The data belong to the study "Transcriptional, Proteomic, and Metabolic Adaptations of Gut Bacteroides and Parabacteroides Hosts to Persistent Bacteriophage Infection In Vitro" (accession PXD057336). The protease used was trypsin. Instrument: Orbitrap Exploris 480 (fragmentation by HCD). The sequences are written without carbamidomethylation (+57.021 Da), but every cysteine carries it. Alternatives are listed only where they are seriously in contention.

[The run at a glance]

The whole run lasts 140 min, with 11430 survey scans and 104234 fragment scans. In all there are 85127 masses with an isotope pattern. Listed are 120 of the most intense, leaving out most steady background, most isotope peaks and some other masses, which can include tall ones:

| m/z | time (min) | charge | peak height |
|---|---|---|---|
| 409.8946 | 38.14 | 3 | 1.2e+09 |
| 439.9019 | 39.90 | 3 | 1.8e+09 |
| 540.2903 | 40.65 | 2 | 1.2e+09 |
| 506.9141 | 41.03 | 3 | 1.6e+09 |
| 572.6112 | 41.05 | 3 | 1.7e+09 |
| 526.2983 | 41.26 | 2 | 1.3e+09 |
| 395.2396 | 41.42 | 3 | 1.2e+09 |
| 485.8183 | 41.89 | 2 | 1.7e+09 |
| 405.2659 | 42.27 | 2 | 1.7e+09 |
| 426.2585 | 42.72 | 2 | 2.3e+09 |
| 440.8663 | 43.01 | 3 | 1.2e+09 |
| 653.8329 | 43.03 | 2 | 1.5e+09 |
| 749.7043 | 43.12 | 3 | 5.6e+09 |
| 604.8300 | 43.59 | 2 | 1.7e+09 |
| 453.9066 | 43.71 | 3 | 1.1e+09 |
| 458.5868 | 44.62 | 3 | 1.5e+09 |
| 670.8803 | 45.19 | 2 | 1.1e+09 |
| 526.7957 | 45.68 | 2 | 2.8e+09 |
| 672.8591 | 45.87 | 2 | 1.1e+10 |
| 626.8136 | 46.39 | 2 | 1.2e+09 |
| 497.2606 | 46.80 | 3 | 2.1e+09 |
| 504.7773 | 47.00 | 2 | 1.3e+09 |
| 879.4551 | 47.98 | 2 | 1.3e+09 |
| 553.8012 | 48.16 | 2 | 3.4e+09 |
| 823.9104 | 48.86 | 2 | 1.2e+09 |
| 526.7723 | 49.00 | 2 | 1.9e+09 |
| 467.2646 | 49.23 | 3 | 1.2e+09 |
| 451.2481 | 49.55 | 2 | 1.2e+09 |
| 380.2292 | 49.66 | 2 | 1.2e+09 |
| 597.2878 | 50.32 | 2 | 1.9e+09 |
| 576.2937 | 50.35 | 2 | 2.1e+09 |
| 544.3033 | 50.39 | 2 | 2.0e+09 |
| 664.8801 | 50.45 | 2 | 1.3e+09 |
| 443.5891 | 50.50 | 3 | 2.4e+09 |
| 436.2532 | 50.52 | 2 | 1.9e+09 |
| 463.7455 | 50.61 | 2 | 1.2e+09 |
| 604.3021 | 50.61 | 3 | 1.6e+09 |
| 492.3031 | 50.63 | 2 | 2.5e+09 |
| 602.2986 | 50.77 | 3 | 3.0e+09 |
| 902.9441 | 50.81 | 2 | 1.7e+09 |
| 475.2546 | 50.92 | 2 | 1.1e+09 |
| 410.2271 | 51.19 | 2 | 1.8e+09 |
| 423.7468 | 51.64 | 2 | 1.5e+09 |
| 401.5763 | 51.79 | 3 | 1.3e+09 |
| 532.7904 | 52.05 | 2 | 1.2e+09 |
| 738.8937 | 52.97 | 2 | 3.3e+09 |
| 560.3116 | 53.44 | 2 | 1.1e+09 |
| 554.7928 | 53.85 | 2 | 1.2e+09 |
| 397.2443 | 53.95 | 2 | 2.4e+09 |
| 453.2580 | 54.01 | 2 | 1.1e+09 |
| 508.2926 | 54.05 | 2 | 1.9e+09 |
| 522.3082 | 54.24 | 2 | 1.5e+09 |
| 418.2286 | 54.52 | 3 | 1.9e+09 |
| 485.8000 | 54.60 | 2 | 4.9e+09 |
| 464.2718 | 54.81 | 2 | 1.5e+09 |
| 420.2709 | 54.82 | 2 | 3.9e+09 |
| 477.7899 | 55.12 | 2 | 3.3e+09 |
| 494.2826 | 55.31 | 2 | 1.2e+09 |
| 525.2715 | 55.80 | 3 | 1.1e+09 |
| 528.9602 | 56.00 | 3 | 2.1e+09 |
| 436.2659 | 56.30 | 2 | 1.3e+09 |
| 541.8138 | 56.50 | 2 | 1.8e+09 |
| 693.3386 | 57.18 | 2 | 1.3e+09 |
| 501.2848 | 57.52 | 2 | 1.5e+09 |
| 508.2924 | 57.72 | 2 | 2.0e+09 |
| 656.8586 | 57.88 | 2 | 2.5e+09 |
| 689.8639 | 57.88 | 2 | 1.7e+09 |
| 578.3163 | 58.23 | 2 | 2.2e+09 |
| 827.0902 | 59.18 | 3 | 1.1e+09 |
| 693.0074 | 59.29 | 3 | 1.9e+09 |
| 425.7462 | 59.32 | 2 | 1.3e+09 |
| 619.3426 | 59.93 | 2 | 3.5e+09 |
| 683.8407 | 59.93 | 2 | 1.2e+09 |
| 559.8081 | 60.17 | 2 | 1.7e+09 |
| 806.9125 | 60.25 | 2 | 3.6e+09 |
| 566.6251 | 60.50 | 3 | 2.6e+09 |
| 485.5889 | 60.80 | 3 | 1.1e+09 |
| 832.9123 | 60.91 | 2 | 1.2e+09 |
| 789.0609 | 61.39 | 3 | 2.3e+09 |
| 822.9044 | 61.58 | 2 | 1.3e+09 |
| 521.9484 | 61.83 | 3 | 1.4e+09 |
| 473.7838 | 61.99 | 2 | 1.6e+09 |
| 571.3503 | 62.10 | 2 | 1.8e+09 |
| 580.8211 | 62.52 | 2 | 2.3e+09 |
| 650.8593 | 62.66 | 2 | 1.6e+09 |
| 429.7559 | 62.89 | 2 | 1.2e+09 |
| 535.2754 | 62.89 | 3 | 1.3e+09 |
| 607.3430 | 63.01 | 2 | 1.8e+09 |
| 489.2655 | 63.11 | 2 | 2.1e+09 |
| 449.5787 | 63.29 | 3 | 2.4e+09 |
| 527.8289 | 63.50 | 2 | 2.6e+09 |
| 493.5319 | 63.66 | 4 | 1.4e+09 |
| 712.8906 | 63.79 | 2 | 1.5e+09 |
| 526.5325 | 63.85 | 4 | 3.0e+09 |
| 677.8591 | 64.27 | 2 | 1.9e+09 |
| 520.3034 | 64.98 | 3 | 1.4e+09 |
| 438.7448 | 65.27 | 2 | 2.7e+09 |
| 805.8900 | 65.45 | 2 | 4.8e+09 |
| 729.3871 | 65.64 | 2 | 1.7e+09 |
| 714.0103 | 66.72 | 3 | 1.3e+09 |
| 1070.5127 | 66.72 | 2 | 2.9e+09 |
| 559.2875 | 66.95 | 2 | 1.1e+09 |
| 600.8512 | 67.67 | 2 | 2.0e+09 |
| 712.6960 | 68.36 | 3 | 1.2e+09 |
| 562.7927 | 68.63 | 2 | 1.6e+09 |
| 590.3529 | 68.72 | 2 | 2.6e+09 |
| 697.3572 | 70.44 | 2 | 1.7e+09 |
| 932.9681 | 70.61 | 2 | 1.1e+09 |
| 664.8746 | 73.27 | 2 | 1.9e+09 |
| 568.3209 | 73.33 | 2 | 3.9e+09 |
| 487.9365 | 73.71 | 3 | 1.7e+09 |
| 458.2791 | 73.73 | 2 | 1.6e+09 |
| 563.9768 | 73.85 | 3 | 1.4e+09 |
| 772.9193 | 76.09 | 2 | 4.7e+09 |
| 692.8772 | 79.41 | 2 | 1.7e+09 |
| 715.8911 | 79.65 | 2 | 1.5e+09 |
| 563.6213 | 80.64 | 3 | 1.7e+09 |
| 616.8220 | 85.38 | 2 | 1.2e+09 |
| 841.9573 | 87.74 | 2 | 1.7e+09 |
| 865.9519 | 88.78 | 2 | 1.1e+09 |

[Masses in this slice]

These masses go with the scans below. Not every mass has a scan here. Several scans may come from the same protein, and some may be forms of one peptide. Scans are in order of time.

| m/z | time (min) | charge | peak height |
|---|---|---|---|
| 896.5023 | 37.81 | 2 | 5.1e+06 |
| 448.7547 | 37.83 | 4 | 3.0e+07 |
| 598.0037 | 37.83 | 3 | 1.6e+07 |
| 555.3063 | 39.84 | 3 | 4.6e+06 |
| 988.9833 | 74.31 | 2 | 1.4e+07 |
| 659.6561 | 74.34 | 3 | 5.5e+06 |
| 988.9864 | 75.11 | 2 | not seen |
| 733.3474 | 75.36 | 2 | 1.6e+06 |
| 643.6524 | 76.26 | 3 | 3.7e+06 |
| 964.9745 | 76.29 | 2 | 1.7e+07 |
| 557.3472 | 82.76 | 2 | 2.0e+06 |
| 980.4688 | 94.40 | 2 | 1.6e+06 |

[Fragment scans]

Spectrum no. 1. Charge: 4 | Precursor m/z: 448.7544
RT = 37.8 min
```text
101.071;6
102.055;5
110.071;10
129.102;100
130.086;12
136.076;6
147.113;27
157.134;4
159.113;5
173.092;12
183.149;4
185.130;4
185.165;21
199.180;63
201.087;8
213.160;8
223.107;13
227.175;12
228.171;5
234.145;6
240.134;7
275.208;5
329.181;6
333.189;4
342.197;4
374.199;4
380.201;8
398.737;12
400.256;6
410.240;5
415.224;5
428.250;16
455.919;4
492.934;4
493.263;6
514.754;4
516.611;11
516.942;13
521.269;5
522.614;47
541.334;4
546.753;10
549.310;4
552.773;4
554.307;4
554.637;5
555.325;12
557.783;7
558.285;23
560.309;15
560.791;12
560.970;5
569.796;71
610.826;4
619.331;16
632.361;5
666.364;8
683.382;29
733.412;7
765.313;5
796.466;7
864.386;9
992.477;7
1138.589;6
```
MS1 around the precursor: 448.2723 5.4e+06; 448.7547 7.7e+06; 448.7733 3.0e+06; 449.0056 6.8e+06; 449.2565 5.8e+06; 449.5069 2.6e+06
Peak assignments: {"102.055": "imm(E)", "110.071": "imm(H)", "129.102": "y1-H2O", "130.086": "y1-NH3", "147.113": "y1", "157.134": "int IA-CO", "173.092": "int AE-CO", "185.130": "int IA", "199.180": "a2", "201.087": "int AE", "227.175": "b2", "228.171": "int KV", "275.208": "y2", "329.181": "int AEK", "380.201": "y10+++", "428.250": "int AEKV", "455.919": "y12+++", "521.269": "y9++", "522.614": "y14+++", "560.309": "y15+++", "560.791": "y10-H2O++", "569.796": "y10++", "619.331": "y11++", "632.361": "y5", "683.382": "y12++", "733.412": "y6", "1138.589": "y10"}
ID: LIAEKVPGNHTEEVKK [probable, 90%] or IIAEKVPGNHTEEVKK [unlikely, 10%]
Mass alone cannot separate the I and L versions.
Source protein: Deoxyribose-phosphate aldolase (deoC, A0A6N2WX37, Bacteroides intestinalis)

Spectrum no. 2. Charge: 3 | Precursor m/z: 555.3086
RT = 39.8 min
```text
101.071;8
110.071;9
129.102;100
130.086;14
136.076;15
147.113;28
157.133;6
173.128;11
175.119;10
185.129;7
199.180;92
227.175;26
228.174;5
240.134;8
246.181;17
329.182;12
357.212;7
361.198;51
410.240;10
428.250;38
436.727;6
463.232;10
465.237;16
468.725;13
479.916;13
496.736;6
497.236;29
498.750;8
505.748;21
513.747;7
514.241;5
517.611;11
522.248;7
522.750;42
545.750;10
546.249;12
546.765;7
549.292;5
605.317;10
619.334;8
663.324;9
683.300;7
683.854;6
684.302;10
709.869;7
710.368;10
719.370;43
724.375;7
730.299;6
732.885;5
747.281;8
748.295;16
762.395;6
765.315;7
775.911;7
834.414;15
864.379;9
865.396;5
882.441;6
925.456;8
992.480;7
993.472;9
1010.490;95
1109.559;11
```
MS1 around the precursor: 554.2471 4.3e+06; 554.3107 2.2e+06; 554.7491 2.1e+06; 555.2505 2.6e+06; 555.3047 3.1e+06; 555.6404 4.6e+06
Relative to scan 1, this peptide measures about 128.08 Da lighter. The peaks in common include scan 1's b2 and y1. Moved by the same mass, divided by the ion's charge: that scan's y6 to 605.317 (y5 here), y10 to 1010.490 (y9 here), y10++ to 505.748 (y9++ here), y12++ to 619.334 (y11++ here), y14+++ to 479.916 (y13+++ here).
Peak assignments: {"110.071": "imm(H)", "129.102": "y1-H2O", "130.086": "y1-NH3", "147.113": "y1", "157.133": "int IA-CO", "185.129": "int IA", "199.180": "a2", "227.175": "b2", "246.181": "y2", "329.182": "int AEK", "357.212": "y3-H2O", "428.250": "int AEKV", "479.916": "y13+++", "497.236": "y9-NH3++", "505.748": "y9++", "517.611": "y14+++", "546.765": "y10-NH3++", "605.317": "y5", "619.334": "y11++", "683.854": "y12++", "709.869": "b13++", "710.368": "y13-H2O++", "719.370": "y13++", "775.911": "y14++", "992.480": "y9-H2O", "993.472": "y9-NH3", "1010.490": "y9", "1109.559": "y10"}
ID: LIAEKVPGNHTEEVK [likely, 80%] or IIAEKVPGNHTEEVK [unlikely, 10%]
Mass alone cannot separate the I and L versions.
Source protein: Deoxyribose-phosphate aldolase (deoC, A0A6N2WX37, Bacteroides intestinalis)

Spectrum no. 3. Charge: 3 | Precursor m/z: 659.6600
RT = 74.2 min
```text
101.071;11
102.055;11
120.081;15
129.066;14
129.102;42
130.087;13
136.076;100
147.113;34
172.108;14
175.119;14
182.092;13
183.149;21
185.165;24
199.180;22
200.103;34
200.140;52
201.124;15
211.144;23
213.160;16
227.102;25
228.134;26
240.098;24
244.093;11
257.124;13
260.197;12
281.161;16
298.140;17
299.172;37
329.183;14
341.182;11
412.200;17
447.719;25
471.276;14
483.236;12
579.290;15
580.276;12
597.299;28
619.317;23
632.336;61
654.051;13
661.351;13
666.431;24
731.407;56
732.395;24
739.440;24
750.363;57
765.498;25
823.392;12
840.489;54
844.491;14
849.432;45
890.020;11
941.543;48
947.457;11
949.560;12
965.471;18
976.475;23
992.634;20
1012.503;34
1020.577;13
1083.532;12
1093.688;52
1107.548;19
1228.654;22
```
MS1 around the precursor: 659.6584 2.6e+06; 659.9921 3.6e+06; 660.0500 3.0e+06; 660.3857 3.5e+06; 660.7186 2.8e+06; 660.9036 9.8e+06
Peak assignments: {"101.071": "a1", "102.055": "imm(E)", "129.102": "y1-H2O", "130.087": "y1-NH3", "136.076": "imm(Y)", "147.113": "y1", "240.098": "b2-NH3", "257.124": "b2", "260.197": "y2", "298.140": "int PEA", "341.182": "int PAAT", "579.290": "b6-H2O", "580.276": "b6-NH3", "597.299": "b6", "619.317": "y5", "750.363": "y6", "823.392": "b8", "849.432": "y7", "947.457": "b10-H2O", "965.471": "b10", "1012.503": "y8", "1083.532": "y9"}
ID: QQPAATPEAAYVMCQAIK [confident, 99%]
Source protein: Deoxyribose-phosphate aldolase (deoC, A0A6N2WX37, Bacteroides intestinalis)
Probable co-eluting peptide: QAVPLLKSEAPIVGTGIER [z=3] - y1 175.119, b2 200.103, b3 299.172, y6 632.336, y7 731.407, y8 844.491, y9 941.543, y12 1228.654

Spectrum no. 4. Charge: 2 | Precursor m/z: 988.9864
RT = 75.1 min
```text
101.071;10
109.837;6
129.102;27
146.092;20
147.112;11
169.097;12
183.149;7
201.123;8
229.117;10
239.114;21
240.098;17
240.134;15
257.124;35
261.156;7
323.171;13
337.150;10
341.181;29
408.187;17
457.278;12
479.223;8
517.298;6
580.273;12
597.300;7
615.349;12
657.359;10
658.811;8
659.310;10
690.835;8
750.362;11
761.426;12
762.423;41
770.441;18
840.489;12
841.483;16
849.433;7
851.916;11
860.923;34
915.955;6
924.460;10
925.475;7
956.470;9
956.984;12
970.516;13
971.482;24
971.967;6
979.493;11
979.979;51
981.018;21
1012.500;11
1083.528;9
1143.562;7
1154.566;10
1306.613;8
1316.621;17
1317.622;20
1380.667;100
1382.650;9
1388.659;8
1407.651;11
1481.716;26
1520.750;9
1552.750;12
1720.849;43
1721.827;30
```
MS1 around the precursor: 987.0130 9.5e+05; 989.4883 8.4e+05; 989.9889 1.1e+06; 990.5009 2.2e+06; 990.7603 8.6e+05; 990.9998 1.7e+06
Same neutral mass as scan 3, at another charge. The peaks in common include scan 3's b2, b6, y1, y6, y7, y8 and y9.
Peak assignments: {"101.071": "a1", "129.102": "y1-H2O", "147.112": "y1", "169.097": "int PA", "239.114": "b2-H2O", "240.098": "b2-NH3", "240.134": "int PAA", "257.124": "b2", "337.150": "b3-NH3", "341.181": "int PAAT", "408.187": "b4-NH3", "479.223": "b5-NH3", "580.273": "b6-NH3", "597.300": "b6", "690.835": "y12++", "750.362": "y6", "849.433": "y7", "851.916": "y16-H2O++", "860.923": "y16++", "915.955": "y17-H2O++", "979.979": "p-H2O++", "1012.500": "y8", "1083.528": "y9", "1154.566": "y10", "1380.667": "y12", "1481.716": "y13", "1552.750": "y14", "1720.849": "y16"}
ID: QQPAATPEAAYVMCQAIK [confident, 99%]
Source protein: Deoxyribose-phosphate aldolase (deoC, A0A6N2WX37, Bacteroides intestinalis)

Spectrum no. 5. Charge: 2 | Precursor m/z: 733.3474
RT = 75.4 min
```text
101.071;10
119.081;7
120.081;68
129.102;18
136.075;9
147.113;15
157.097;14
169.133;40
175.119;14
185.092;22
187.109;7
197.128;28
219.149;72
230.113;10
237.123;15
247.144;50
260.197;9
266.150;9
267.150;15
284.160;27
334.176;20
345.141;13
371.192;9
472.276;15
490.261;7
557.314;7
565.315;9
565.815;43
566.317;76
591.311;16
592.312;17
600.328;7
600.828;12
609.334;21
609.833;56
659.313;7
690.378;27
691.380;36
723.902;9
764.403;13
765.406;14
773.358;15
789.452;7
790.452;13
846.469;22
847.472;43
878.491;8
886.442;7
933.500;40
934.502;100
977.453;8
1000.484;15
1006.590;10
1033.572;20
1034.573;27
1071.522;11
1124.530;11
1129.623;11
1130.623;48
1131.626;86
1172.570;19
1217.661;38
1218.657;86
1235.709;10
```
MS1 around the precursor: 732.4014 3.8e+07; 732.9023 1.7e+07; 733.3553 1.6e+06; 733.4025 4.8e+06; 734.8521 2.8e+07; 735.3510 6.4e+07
Peak assignments: {"101.071": "imm(Q)", "120.081": "imm(F)", "129.102": "y1-H2O", "147.113": "y1", "260.197": "y2", "472.276": "y4", "977.453": "y8", "1124.530": "y9"}
ID: VNQFDNEFPDLK [probable, 90%]
Source protein: Deoxyribose-phosphate aldolase (deoC, A0A6N2WX37, Bacteroides intestinalis)
Probable co-eluting peptide: FVSPVSGVVTSVER [z=2] - y1 175.119, b2 247.144, b3 334.176, y4 490.261, y5 591.311, y6 690.378, y8 846.469, y9 933.500, y11 1129.623

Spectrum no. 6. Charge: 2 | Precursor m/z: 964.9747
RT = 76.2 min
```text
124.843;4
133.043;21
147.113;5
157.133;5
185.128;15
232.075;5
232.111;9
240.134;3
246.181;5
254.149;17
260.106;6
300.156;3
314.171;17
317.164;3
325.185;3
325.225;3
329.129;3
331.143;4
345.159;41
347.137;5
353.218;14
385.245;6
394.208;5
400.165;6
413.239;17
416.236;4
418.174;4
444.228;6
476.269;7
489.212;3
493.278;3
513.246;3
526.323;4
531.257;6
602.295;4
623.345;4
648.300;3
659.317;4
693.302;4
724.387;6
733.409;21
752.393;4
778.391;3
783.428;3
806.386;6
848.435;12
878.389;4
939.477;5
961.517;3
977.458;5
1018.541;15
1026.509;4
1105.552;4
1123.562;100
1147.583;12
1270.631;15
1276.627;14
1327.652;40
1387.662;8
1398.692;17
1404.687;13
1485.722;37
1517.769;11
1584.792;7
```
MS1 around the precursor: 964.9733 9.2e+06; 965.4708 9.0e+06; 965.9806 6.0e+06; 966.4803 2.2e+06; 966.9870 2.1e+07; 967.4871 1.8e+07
Peak assignments: {"133.043": "imm(C(cam))", "147.113": "y1", "157.133": "a2", "185.128": "b2", "232.075": "int AC", "232.111": "int CV-CO", "246.181": "y2", "260.106": "int CV", "317.164": "a3", "329.129": "int CVS-H2O", "331.143": "int ACV", "345.159": "b3", "347.137": "int CVS", "418.174": "int ACVS", "444.228": "b4", "476.269": "y4", "513.246": "b5-H2O", "531.257": "b5", "602.295": "b6", "623.345": "y5", "648.300": "int PSSQTF", "659.317": "b7", "724.387": "y6", "778.391": "a8", "806.386": "b8", "939.477": "y8", "1026.509": "y9", "1105.552": "y10-H2O", "1123.562": "y10", "1270.631": "y11", "1327.652": "y12", "1398.692": "y13", "1485.722": "y14", "1584.792": "y15"}
ID: IACVSAGFPSSQTFTEVK [confident, 99%]
Source protein: Deoxyribose-phosphate aldolase (deoC, A0A6N2WX37, Bacteroides intestinalis)
Probable co-eluting peptide: LAEVIQEEGIDPTSTSLK [z=2] - b3 314.171, b4 413.239, b5 526.323, y7 733.409, b7 783.428, y8 848.435, y9 961.517, y10 1018.541, y11 1147.583, y12 1276.627, y13 1404.687, y14 1517.769

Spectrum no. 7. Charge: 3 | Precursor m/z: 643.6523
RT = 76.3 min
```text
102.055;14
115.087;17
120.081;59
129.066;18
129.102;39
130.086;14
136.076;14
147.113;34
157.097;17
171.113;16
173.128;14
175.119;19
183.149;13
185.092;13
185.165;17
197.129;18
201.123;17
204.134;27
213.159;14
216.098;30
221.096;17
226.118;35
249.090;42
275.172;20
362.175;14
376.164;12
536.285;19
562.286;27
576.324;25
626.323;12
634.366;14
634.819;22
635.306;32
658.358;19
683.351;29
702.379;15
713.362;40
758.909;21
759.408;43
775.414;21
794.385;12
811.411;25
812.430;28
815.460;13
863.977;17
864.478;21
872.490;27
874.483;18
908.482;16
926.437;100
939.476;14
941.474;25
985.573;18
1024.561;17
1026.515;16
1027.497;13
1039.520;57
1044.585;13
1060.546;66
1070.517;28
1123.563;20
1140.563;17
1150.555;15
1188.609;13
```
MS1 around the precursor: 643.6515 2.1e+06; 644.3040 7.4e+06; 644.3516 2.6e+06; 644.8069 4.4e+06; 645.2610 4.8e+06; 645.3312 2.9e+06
The same neutral mass as scan 6, in a different charge state and at about the same time. Recurring here: that scan's y1, y8, y9 and y10.
Peak assignments: {"102.055": "imm(E)", "120.081": "imm(F)", "129.102": "y1-H2O", "130.086": "y1-NH3", "147.113": "y1", "562.286": "y10++", "939.476": "y8", "1026.515": "y9", "1123.563": "y10"}
ID: IACVSAGFPSSQTFTEVK [possible, 60%]
Source protein: Deoxyribose-phosphate aldolase (deoC, A0A6N2WX37, Bacteroides intestinalis), if the peptide is right
Probable co-eluting peptide: M[Oxidation]TIDQFNFAGK [z=2] - y2 204.134, b2 249.090, y3 275.172, b3 362.175, y5 536.285, y6 683.351, y7 811.411, y8 926.437, y9 1039.520, y10 1140.563

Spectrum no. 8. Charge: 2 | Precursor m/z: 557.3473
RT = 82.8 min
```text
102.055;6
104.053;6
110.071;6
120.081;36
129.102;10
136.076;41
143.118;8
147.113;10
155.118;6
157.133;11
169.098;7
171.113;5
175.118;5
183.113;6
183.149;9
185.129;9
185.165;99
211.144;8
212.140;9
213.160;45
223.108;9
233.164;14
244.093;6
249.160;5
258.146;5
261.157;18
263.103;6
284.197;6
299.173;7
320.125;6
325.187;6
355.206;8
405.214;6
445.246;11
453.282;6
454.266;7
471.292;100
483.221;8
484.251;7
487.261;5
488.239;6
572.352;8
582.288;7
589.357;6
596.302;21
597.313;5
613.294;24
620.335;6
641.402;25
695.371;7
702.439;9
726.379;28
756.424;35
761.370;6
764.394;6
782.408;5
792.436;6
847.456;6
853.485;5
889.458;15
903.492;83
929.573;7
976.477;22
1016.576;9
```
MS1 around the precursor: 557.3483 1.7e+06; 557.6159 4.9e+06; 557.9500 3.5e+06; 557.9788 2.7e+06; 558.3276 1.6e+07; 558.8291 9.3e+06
Peak assignments: {"102.055": "imm(E)", "129.102": "y1-H2O", "147.113": "y1", "157.133": "a2", "185.129": "b2", "299.173": "b3", "589.357": "y5", "702.439": "y6", "929.573": "y8"}
ID: LANLLLSEIK [probable, 90%]
Source protein: Deoxyribose-phosphate aldolase (deoC, A0A6N2WX37, Bacteroides intestinalis)
Probable co-eluting peptide: VLFDGIPLNK [z=2] - b2 213.160, y2 261.157, y4 471.292, y6 641.402, y7 756.424, y8 903.492, y9 1016.576

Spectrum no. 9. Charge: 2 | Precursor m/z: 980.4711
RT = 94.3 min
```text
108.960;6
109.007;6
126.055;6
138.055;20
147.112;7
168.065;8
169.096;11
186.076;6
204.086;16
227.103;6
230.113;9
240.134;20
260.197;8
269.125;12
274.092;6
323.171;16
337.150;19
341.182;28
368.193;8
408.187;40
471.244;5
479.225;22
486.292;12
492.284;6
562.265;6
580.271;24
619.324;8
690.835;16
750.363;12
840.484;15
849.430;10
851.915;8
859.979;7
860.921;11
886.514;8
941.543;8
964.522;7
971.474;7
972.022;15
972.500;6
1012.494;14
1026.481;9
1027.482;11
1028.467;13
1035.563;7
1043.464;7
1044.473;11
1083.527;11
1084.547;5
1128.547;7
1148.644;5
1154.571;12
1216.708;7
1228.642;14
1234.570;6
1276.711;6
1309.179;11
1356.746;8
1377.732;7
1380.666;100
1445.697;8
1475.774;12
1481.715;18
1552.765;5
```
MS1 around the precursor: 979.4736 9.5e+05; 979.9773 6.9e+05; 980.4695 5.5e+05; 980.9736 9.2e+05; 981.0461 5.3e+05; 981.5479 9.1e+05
Relative to scan 3, this peptide measures about 17.03 Da lighter. Shared peaks include that scan's y1, y2, y5, y6, y7, y8 and y9. Shifted by that mass: scan 3's b6 to 580.271.
Peak assignments: {"147.112": "y1", "169.096": "int PA", "227.103": "int PE", "240.134": "int PAA", "260.197": "y2", "337.150": "b3", "341.182": "int PAAT", "368.193": "int QPAA", "408.187": "b4", "479.225": "b5", "562.265": "b6-H2O", "580.271": "b6", "619.324": "y5", "690.835": "y12++", "750.363": "y6", "849.430": "y7", "851.915": "y16-H2O++", "860.921": "y16++", "971.474": "p-H2O++", "1012.494": "y8", "1083.527": "y9", "1154.571": "y10", "1380.666": "y12", "1481.715": "y13", "1552.765": "y14"}
ID: [Gln->pyro-Glu]-QQPAATPEAAYVMCQAIK [confident, 99%]
Source protein: Deoxyribose-phosphate aldolase (deoC, A0A6N2WX37, Bacteroides intestinalis)
Probable co-eluting peptide: EIVELTQLAHNLNPELK [z=2] - b4 471.244, y4 486.292, y8 964.522, y9 1035.563, y10 1148.644, b13 1475.774

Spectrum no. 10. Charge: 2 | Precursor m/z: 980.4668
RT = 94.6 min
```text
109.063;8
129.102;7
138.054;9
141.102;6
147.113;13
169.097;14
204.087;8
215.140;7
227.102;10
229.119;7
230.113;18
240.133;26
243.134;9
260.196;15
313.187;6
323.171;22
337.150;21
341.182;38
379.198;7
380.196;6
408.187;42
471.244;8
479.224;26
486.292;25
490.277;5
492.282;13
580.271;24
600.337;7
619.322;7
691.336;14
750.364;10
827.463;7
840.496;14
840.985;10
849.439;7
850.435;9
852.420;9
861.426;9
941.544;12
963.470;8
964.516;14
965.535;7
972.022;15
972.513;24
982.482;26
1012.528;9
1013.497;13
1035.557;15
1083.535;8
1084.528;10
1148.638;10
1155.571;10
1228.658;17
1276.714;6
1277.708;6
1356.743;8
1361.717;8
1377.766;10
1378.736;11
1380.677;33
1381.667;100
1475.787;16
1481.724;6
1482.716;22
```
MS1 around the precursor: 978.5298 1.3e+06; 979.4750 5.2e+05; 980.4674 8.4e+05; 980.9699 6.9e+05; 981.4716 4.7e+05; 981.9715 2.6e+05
Same precursor as scan 9 and at about the same time. The peaks in common include scan 9's b6, y1, y2, y5, y6, y7, y9 and y13.
Peak assignments: {"129.102": "y1-H2O", "147.113": "y1", "240.133": "int PAA", "260.196": "y2", "313.187": "int QAI", "337.150": "b3", "341.182": "int PAAT", "408.187": "b4", "479.224": "b5", "580.271": "b6", "619.322": "y5", "750.364": "y6", "849.439": "y7", "1083.535": "y9", "1481.724": "y13"}
ID: [Gln->pyro-Glu]-QQPAATPEAAYVMCQAIK [confident, 99%]
Source protein: Deoxyribose-phosphate aldolase (deoC, A0A6N2WX37, Bacteroides intestinalis)
Probable co-eluting peptide: EIVELTQLAHNLNPELK [z=2] - b2 243.134, b4 471.244, y4 486.292, y5 600.337, y7 827.463, y8 964.516, y9 1035.557, y10 1148.638, b13 1475.787

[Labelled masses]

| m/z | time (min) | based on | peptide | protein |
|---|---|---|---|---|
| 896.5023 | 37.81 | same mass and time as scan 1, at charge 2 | LIAEKVPGNHTEEVKK | deoC |
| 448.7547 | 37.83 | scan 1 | LIAEKVPGNHTEEVKK | deoC |
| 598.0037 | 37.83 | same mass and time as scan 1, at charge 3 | LIAEKVPGNHTEEVKK | deoC |
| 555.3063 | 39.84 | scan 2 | LIAEKVPGNHTEEVK (I or L uncertain) | deoC |
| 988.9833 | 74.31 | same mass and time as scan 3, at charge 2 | QQPAATPEAAYVMCQAIK | deoC |
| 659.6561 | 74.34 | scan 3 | QQPAATPEAAYVMCQAIK | deoC |
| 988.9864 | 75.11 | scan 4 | QQPAATPEAAYVMCQAIK | deoC |
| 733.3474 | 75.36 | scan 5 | VNQFDNEFPDLK | deoC |
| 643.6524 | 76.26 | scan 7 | IACVSAGFPSSQTFTEVK (uncertain) | deoC, if the peptide is right |
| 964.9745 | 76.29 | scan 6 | IACVSAGFPSSQTFTEVK | deoC |
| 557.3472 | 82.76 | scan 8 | LANLLLSEIK | deoC |
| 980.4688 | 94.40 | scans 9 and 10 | [Gln->pyro-Glu]-QQPAATPEAAYVMCQAIK | deoC |

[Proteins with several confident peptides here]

- Scans 1, 2, 3, 4, 5, 6, 8, 9 and 10: 6 peptides of Deoxyribose-phosphate aldolase (deoC, A0A6N2WX37, Bacteroides intestinalis). These scans cover residues 34-49, 76-87, 113-130, 215-232 and 284-293 of its 300 residues. Scan 7 may belong here too.